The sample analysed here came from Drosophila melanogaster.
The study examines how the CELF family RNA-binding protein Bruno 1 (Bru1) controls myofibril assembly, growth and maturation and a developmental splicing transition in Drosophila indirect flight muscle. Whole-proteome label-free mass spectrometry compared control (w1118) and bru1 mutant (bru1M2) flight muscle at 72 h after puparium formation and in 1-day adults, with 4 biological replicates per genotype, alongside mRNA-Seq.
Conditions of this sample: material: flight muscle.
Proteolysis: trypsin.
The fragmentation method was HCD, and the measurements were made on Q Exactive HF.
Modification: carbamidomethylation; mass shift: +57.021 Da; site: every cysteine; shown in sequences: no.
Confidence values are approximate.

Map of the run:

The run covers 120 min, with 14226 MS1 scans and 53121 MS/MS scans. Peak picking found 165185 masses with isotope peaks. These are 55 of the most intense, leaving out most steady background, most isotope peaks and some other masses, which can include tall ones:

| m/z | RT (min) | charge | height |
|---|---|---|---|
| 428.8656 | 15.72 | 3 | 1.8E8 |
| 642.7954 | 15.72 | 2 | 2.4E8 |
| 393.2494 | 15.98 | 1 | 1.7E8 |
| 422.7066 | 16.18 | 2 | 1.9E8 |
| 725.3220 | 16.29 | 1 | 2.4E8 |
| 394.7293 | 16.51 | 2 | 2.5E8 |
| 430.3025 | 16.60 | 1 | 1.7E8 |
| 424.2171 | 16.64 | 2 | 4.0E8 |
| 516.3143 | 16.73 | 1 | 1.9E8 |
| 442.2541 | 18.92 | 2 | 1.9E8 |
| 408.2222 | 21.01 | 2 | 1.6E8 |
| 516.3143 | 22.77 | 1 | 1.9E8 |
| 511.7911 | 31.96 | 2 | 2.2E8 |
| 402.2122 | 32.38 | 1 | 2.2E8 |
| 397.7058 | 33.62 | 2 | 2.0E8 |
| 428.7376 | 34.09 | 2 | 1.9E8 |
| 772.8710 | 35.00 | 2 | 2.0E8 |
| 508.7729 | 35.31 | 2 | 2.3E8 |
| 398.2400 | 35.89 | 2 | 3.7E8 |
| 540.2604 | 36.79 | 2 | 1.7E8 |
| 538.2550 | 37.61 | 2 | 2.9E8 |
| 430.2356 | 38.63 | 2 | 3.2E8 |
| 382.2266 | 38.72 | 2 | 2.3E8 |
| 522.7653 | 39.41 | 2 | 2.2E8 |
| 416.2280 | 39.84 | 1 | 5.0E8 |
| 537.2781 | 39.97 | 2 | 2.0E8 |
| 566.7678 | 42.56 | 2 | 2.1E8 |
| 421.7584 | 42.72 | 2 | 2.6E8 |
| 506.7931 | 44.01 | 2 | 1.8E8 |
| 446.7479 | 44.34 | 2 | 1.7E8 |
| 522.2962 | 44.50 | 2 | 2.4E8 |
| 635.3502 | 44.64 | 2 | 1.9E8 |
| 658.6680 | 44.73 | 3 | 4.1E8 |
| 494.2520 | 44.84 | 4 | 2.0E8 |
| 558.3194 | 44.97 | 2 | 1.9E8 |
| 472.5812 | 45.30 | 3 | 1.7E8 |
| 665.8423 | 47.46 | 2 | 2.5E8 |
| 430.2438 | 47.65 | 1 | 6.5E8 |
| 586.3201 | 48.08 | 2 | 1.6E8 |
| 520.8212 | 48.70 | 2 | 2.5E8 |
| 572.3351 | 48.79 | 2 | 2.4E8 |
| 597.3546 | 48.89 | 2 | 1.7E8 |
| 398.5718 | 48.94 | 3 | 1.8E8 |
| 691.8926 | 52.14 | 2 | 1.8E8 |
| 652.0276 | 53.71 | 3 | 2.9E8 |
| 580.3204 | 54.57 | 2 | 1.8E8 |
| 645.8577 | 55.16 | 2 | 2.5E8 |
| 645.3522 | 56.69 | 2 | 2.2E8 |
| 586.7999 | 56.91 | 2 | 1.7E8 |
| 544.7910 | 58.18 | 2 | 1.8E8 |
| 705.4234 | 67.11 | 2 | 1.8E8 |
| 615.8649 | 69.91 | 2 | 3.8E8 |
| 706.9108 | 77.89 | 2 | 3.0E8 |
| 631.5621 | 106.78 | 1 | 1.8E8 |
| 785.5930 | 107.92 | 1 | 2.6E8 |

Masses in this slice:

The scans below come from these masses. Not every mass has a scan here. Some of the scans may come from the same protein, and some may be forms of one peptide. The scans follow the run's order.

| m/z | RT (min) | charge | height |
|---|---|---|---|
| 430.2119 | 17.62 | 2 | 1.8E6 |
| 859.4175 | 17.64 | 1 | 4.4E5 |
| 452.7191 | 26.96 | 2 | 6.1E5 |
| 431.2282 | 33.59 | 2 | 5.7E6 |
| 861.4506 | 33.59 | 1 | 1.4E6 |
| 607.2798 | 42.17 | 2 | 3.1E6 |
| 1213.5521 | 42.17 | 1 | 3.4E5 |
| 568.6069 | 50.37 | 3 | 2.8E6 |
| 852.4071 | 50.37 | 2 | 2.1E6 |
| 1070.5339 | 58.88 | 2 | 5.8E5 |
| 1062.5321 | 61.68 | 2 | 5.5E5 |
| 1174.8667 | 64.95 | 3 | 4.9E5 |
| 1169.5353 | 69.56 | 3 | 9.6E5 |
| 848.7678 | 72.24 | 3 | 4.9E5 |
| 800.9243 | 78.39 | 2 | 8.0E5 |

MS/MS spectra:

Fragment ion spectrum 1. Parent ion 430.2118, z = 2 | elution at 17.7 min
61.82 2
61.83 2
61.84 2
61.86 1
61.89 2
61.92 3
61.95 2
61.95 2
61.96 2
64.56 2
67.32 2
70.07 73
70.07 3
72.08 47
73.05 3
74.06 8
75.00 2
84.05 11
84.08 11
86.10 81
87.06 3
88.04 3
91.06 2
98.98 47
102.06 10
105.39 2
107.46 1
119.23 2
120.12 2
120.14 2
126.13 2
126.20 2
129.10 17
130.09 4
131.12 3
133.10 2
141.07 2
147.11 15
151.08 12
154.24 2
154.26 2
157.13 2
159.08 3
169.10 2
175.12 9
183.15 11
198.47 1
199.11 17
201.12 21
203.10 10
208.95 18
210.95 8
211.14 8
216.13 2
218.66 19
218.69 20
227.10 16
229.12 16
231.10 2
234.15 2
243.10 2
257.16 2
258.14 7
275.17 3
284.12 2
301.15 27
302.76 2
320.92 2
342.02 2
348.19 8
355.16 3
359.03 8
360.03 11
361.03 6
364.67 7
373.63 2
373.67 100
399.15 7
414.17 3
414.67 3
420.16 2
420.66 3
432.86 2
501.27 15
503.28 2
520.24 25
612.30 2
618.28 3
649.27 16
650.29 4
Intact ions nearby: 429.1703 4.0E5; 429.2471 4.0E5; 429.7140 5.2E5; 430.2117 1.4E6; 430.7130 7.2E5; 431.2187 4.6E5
Marked peaks: 147.11 (y1); 234.15 (y2); 348.19 (y3); 520.24 (y5); 649.27 (y6); 373.67 (y7^2); 211.14 (b2); 129.10 (y1-H2O); 130.09 (y1-NH3); 216.13 (y2-H2O); 364.67 (y7-H2O^2); 183.15 (a2); 199.11 (int(PE-CO)); 227.10 (int(PE)); 284.12 (int(PEG)); 399.15 (int(PEGD)); 70.07 (P immonium); 84.05 (E-H2O immonium); 84.08 (K-NH3 immonium); 86.10 (L/I immonium); 87.06 (N immonium); 88.04 (D immonium); 102.06 (E immonium)
Best candidate: LPEGDNSK (0.99)

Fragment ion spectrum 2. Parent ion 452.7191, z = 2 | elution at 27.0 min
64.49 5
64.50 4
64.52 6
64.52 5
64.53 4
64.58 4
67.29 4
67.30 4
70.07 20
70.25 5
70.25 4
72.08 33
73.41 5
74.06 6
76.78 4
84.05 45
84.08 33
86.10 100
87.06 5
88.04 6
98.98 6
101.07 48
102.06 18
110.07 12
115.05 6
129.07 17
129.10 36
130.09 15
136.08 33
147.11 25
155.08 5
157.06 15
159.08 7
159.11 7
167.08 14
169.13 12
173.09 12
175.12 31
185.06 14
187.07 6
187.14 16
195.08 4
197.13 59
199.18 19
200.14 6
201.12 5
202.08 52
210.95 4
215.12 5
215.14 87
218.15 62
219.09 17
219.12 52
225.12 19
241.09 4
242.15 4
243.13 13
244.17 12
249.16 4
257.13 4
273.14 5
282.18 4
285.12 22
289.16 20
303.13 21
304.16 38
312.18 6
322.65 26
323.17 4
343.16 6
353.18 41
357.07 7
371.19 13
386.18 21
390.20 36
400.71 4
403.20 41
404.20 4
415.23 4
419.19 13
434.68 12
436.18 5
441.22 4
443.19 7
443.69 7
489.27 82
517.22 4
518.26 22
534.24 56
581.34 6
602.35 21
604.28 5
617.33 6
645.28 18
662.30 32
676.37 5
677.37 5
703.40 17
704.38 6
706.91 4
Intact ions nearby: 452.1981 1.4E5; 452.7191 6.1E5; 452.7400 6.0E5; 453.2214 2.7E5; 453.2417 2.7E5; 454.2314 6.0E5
Marked peaks: 175.12 (y1); 289.16 (y3); 403.20 (y4); 534.24 (y5); 662.30 (y6); 243.13 (b2); 371.19 (b3); 215.12 (y2-NH3); 386.18 (y4-NH3); 517.22 (y5-NH3); 645.28 (y6-NH3); 225.12 (b2-H2O); 353.18 (b3-H2O); 102.06 (a1); 215.14 (a2); 84.05 (E-H2O immonium); 86.10 (L/I immonium); 87.06 (N immonium); 101.07 (Q immonium)
Best candidate: EIQMNGGR (0.99)

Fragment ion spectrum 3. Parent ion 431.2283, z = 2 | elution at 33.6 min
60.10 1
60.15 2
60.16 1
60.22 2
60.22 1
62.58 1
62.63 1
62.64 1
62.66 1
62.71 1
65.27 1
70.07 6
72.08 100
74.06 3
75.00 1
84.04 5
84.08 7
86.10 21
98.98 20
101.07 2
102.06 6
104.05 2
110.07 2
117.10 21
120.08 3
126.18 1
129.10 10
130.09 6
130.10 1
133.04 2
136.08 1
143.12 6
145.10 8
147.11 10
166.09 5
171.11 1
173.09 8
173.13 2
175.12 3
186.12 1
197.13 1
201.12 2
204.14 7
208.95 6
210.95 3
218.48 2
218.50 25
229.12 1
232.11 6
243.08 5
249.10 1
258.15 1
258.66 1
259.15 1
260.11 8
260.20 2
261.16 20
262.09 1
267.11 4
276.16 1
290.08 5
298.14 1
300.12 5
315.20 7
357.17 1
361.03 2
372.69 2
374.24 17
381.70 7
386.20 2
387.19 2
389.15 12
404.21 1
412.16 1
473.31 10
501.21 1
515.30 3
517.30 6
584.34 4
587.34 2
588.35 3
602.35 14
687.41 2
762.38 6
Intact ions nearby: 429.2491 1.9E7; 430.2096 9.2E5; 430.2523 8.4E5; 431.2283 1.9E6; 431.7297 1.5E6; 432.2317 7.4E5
Marked peaks: 147.11 (y1); 204.14 (y2); 261.16 (y3); 374.24 (y4); 473.31 (y5); 602.35 (y6); 762.38 (y7); 381.70 (y7^2); 260.11 (b2); 389.15 (b3); 129.10 (y1-H2O); 130.09 (y1-NH3); 186.12 (y2-H2O); 584.34 (y6-H2O); 372.69 (y7-H2O^2); 232.11 (a2); 143.12 (int(LG-CO)); 171.11 (int(LG)); 201.12 (int(EV-CO)); 229.12 (int(EV)); 262.09 (int(CE-CO)); 290.08 (int(CE)); 72.08 (V immonium); 84.04 (E-H2O immonium); 84.08 (K-NH3 immonium); 86.10 (L/I immonium); 102.06 (E immonium); 133.04 (C(cam) immonium)
Best candidate: VCEVLGGK (0.99)

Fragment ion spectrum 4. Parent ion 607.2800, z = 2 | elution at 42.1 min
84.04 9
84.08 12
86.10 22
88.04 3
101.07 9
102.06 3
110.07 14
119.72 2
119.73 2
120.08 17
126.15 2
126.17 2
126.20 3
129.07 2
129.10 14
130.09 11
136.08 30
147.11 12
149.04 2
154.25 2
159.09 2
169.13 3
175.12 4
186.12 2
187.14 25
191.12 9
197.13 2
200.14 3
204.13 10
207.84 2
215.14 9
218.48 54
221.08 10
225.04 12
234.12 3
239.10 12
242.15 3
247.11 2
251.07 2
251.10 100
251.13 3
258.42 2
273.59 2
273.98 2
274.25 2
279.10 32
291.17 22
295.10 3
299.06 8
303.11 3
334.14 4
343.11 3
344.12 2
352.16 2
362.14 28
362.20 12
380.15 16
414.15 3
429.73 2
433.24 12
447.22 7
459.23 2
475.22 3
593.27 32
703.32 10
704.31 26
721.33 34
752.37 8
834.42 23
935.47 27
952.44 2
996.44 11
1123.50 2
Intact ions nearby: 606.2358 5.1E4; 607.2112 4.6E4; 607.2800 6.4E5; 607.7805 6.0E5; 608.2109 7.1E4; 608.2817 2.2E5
Marked peaks: 147.11 (y1); 204.13 (y2); 291.17 (y3); 362.20 (y4); 433.24 (y5); 593.27 (y6); 721.33 (y7); 834.42 (y8); 935.47 (y9); 279.10 (b2); 380.15 (b3); 129.10 (y1-H2O); 130.09 (y1-NH3); 186.12 (y2-H2O); 703.32 (y7-H2O); 704.31 (y7-NH3); 459.23 (y9-H2O^2); 362.14 (b3-H2O); 475.22 (b4-H2O); 88.04 (a1); 251.10 (a2); 187.14 (int(TL-CO)); 197.13 (int(TL-H2O)); 215.14 (int(TL)); 242.15 (int(LQ)); 303.11 (int(CAA)); 84.04 (Q-NH3 immonium); 84.08 (K-NH3 immonium); 86.10 (L/I immonium); 101.07 (Q immonium); 136.08 (Y immonium)
Best candidate: DYTLQCAASGK (0.99)

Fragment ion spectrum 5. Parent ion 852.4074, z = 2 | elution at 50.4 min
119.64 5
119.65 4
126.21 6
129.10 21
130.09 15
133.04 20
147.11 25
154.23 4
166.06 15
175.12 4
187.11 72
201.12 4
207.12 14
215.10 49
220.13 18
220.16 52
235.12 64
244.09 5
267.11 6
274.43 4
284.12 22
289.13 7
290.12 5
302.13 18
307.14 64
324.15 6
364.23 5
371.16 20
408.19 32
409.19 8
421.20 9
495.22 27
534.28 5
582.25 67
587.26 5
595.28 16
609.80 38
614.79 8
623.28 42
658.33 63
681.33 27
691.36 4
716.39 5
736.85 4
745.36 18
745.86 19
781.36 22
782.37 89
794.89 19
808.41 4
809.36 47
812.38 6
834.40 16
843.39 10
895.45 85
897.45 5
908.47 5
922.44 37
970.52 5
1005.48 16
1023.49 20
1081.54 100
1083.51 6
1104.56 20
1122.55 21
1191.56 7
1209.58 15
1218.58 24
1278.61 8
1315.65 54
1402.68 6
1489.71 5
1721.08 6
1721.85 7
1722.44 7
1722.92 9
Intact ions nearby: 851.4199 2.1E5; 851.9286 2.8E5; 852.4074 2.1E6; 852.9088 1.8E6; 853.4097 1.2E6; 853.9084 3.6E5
Marked peaks: 147.11 (y1); 307.14 (y2); 408.19 (y3); 495.22 (y4); 582.25 (y5); 681.33 (y6); 782.37 (y7); 895.45 (y8); 1081.54 (y9); 1218.58 (y10); 609.80 (y10^2); 1315.65 (y11); 658.33 (y11^2); 1402.68 (y12); 1489.71 (y13); 745.36 (y13^2); 794.89 (y14^2); 215.10 (b2); 302.13 (b3); 623.28 (b6); 809.36 (b7); 922.44 (b8); 1023.49 (b9); 1122.55 (b10); 1209.58 (b11); 129.10 (y1-H2O); 130.09 (y1-NH3); 289.13 (y2-H2O); 290.12 (y2-NH3); 736.85 (y13-NH3^2); 284.12 (b3-H2O); 371.16 (b4-H2O); 1005.48 (b9-H2O); 1104.56 (b10-H2O); 1278.61 (b12-H2O); 187.11 (a2); 595.28 (a6); 781.36 (a7); 843.39 (p-H2O^2); 201.12 (int(TV)); 207.12 (int(PH-CO)); 235.12 (int(PH)); 324.15 (int(HW)); 409.19 (int(SSPH)); 421.20 (int(PHW)); 534.28 (int(PHWI)); 133.04 (C(cam) immonium); 745.86 (y13^2+i)
Best candidate: DVSSPHWITVSSTCK (0.99)

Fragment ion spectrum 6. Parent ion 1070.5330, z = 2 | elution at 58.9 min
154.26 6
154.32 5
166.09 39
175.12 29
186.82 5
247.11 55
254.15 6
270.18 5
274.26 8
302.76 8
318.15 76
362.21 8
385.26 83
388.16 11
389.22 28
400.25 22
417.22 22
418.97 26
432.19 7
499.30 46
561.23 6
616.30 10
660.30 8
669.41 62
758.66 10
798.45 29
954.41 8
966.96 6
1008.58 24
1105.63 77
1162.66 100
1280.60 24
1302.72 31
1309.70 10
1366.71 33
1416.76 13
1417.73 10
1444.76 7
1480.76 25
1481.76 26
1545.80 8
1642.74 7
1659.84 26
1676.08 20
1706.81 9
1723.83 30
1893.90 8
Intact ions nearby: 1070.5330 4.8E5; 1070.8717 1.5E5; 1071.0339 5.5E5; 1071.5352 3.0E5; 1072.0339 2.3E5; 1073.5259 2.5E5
Marked peaks: 175.12 (y1); 385.26 (y3); 499.30 (y4); 669.41 (y6); 798.45 (y7); 1008.58 (y9); 1105.63 (y10); 1162.66 (y11); 1309.70 (y12); 1366.71 (y13); 1480.76 (y14); 1723.83 (y16); 247.11 (b2); 318.15 (b3); 417.22 (b4); 660.30 (b6); 1302.72 (y13-CH4SO); 1416.76 (y14-CH4SO); 1545.80 (y15-CH4SO); 1659.84 (y16-CH4SO); 1706.81 (y16-NH3); 254.15 (b3-CH4SO); 389.22 (a4); 432.19 (int(M[+15.9949]AVN)); 1481.76 (y14+i)
Best candidate: VM[+15.9949]AVNENGM[+15.9949]GPPLEGLNPIR (0.99)

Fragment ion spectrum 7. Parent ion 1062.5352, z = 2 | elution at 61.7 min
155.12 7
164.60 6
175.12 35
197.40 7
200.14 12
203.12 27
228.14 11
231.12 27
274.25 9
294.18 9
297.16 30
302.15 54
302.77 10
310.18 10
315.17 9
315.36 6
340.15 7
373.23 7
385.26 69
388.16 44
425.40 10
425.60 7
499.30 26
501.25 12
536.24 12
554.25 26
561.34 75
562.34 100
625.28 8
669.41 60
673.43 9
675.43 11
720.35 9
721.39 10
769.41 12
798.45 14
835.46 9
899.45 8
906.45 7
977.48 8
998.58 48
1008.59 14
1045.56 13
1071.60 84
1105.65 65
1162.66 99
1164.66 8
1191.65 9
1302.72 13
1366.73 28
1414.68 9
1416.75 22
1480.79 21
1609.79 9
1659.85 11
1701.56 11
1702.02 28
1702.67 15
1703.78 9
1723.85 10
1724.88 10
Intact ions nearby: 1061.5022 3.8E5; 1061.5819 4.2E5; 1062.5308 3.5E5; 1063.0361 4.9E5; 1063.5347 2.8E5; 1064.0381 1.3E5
Against scan 6, this peptide measures about 16.00 Da lighter. Shared peaks include scan 6's y4, y6, y7, y9, y10, y11, y13 and y16. Moved by the same mass: scan 6's b2 to 231.12, b3 to 302.15.
Marked peaks: 175.12 (y1); 385.26 (y3); 499.30 (y4); 669.41 (y6); 798.45 (y7); 1008.59 (y9); 1105.65 (y10); 1162.66 (y11); 1366.73 (y13); 1609.79 (y15); 1723.85 (y16); 231.12 (b2); 302.15 (b3); 1302.72 (y13-CH4SO); 1659.85 (y16-CH4SO); 203.12 (a2)
Best candidate: VMAVNENGM[+15.9949]GPPLEGLNPIR (0.99)

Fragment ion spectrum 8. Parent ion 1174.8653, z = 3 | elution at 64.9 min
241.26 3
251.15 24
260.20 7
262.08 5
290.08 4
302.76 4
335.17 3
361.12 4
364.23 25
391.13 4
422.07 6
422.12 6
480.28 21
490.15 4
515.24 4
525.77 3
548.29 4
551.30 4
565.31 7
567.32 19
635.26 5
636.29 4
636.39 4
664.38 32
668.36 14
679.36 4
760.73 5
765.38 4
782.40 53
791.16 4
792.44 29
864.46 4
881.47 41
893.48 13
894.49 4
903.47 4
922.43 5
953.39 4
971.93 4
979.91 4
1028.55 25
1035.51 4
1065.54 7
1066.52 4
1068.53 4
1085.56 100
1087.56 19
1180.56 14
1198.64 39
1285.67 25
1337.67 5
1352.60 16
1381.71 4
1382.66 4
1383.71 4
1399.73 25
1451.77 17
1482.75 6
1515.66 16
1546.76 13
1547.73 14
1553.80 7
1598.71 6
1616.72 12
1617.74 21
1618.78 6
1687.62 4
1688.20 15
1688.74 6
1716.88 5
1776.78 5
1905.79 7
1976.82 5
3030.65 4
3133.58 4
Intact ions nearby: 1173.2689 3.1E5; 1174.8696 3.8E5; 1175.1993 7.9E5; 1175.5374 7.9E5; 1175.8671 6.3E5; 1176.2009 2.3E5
Marked peaks: 260.20 (y2); 480.28 (y4); 567.32 (y5); 668.36 (y6); 782.40 (y7); 881.47 (y8); 1028.55 (y9); 1085.56 (y10); 1198.64 (y11); 1285.67 (y12); 1399.73 (y13); 1546.76 (y14); 251.15 (b2); 364.23 (b3); 565.31 (b5); 664.38 (b6); 792.44 (b7); 893.48 (b8); 1065.54 (b10); 1180.56 (b11); 1352.60 (b13); 1515.66 (b14); 1616.72 (b15); 1776.78 (b16); 1905.79 (b17); 953.39 (b17^2); 1976.82 (b18); 1688.74 (b31^2); 765.38 (y7-NH3); 864.46 (y8-NH3); 1068.53 (y10-NH3); 1381.71 (y13-H2O); 1482.75 (y14-CH4SO); 1553.80 (y15-CH4SO); 1598.71 (b15-H2O); 979.91 (b18-H2O^2); 262.08 (int(TC)); 290.08 (int(CE)); 361.12 (int(CEA)); 391.13 (int(TCE)); 1617.74 (b15+i)
Best candidate: LHISNVQTGDDGDYTCEAM[+15.9949]NSLGFVNTSGYLK (0.99)

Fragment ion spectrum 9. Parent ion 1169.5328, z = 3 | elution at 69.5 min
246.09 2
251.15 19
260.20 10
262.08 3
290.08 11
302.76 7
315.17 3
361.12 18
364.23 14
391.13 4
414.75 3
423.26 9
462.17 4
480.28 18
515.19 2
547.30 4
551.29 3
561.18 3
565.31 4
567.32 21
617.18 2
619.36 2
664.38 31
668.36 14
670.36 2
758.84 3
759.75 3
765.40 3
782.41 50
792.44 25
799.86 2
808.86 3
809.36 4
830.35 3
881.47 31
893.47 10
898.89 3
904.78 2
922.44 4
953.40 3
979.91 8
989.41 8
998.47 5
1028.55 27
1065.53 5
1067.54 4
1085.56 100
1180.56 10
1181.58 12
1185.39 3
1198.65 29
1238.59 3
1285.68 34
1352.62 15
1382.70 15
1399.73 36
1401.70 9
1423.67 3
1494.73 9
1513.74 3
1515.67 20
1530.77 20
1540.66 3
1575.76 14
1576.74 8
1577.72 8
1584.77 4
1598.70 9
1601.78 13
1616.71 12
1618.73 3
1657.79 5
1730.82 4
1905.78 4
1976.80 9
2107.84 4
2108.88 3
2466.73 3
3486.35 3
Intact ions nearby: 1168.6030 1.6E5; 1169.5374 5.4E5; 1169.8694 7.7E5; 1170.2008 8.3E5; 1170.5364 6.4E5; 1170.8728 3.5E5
Compared with scan 8, the neutral mass is about 16.00 Da lighter. Shared peaks include that scan's y6, y7, y8, y9, y10, y11, y12 and y13. Moved by the same mass: scan 8's y14 to 1530.77.
Marked peaks: 260.20 (y2); 423.26 (y3); 480.28 (y4); 567.32 (y5); 668.36 (y6); 782.41 (y7); 881.47 (y8); 1028.55 (y9); 1085.56 (y10); 1198.65 (y11); 1285.68 (y12); 1399.73 (y13); 1530.77 (y14); 1601.78 (y15); 1730.82 (y16); 251.15 (b2); 364.23 (b3); 565.31 (b5); 664.38 (b6); 792.44 (b7); 893.47 (b8); 1065.53 (b10); 1180.56 (b11); 1352.62 (b13); 1515.67 (b14); 1616.71 (b15); 808.86 (b15^2); 1905.78 (b17); 953.40 (b17^2); 1976.80 (b18); 2107.84 (b19); 1067.54 (y10-H2O); 1382.70 (y13-NH3); 1513.74 (y14-NH3); 1584.77 (y15-NH3); 547.30 (b5-H2O); 1598.70 (b15-H2O); 799.86 (b15-H2O^2); 979.91 (b18-H2O^2); 246.09 (int(MN)); 262.08 (int(TC)); 290.08 (int(CE)); 315.17 (int(ISN)); 361.12 (int(CEA)); 391.13 (int(TCE)); 462.17 (int(TCEA)); 809.36 (b15^2+i)
Best candidate: LHISNVQTGDDGDYTCEAMNSLGFVNTSGYLK (0.99)

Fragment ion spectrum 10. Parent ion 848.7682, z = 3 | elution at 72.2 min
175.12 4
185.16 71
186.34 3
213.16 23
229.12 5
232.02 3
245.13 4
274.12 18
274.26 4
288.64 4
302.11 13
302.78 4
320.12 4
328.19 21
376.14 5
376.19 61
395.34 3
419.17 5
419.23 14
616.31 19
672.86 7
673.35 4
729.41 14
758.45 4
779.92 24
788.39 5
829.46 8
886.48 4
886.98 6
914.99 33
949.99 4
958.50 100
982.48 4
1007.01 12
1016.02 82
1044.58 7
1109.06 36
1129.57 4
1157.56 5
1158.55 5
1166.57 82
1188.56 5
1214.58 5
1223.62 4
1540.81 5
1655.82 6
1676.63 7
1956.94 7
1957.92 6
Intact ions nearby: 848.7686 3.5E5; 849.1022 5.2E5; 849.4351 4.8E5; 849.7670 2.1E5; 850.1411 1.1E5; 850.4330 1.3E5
Marked peaks: 175.12 (y1); 376.19 (y4); 788.39 (y8); 616.31 (y11^2); 672.86 (y12^2); 729.41 (y13^2); 779.92 (y14^2); 829.46 (y15^2); 886.48 (y16^2); 914.99 (y17^2); 958.50 (y18^2); 1016.02 (y19^2); 1109.06 (y20^2); 1166.57 (y21^2); 213.16 (b2); 328.19 (b3); 245.13 (y2-NH3); 1214.58 (y11-NH3); 1540.81 (y14-H2O); 949.99 (y18-NH3^2); 1007.01 (y19-H2O^2); 1157.56 (y21-H2O^2); 185.16 (a2); 229.12 (int(ID)); 274.12 (int(DW-CO)); 302.11 (int(DW)); 886.98 (y16^2+i)
Best candidate: VIDWDSGNVTLIWTRPLSDGGSR (0.99)

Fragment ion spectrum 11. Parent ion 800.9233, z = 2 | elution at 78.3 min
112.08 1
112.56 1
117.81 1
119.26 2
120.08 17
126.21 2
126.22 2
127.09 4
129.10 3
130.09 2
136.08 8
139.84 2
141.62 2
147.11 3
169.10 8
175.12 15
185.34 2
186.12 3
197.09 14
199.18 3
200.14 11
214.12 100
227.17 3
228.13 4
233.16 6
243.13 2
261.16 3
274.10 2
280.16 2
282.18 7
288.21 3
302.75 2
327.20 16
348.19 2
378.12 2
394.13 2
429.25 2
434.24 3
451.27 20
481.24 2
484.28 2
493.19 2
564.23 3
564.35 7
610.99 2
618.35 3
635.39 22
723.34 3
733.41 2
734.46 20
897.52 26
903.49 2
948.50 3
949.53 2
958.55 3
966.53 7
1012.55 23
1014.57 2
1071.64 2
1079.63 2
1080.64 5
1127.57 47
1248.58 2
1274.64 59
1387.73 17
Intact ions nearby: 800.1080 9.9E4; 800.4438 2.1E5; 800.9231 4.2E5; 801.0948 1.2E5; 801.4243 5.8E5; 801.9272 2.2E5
Marked peaks: 175.12 (y1); 288.21 (y2); 451.27 (y3); 564.35 (y4); 635.39 (y5); 734.46 (y6); 897.52 (y7); 1012.55 (y8); 1127.57 (y9); 1274.64 (y10); 1387.73 (y11); 214.12 (b2); 327.20 (b3); 434.24 (y3-NH3); 197.09 (b2-NH3); 186.12 (a2); 200.14 (int(NI-CO)); 228.13 (int(NI)); 394.13 (int(DDY)); 493.19 (int(DDYV)); 120.08 (F immonium); 136.08 (Y immonium)
Best candidate: VNIFDDYVAIYIR (0.99)

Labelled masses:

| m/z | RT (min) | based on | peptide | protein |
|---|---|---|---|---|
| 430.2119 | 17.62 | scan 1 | LPEGDNSK | Bent, isoform I (L0MN91) |
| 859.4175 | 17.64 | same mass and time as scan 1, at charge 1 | LPEGDNSK | Bent, isoform I (L0MN91) |
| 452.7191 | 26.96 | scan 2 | EIQMNGGR | Bent, isoform I (L0MN91) |
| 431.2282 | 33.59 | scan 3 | VCEVLGGK | Bent, isoform I (L0MN91) |
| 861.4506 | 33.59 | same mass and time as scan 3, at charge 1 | VCEVLGGK | Bent, isoform I (L0MN91) |
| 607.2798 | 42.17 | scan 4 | DYTLQCAASGK | Bent, isoform I (L0MN91) |
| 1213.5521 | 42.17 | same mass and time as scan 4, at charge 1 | DYTLQCAASGK | Bent, isoform I (L0MN91) |
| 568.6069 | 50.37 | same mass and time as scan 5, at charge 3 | DVSSPHWITVSSTCK | Bent, isoform I (L0MN91) |
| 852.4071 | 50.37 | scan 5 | DVSSPHWITVSSTCK | Bent, isoform I (L0MN91) |
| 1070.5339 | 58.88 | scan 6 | VM[+15.9949]AVNENGM[+15.9949]GPPLEGLNPIR | Bent, isoform I (L0MN91) |
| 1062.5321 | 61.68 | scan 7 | VMAVNENGM[+15.9949]GPPLEGLNPIR | Bent, isoform I (L0MN91) |
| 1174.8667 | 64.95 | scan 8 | LHISNVQTGDDGDYTCEAM[+15.9949]NSLGFVNTSGYLK | Bent, isoform I (L0MN91) |
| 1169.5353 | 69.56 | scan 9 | LHISNVQTGDDGDYTCEAMNSLGFVNTSGYLK | Bent, isoform I (L0MN91) |
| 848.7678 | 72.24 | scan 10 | VIDWDSGNVTLIWTRPLSDGGSR | Bent, isoform I (L0MN91) |
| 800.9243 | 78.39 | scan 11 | VNIFDDYVAIYIR | Bent, isoform I (L0MN91) |

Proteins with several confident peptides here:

- Scans 1, 2, 3, 4, 5, 6, 7, 8, 9, 10 and 11: 9 peptides of Bent, isoform I (bt, L0MN91). These scans cover residues 6991-7013, 7178-7185, 7203-7213, 7226-7233, 7245-7276, 7292-7299, 7332-7344, 7418-7432 and 7451-7470 of its 8866 residues.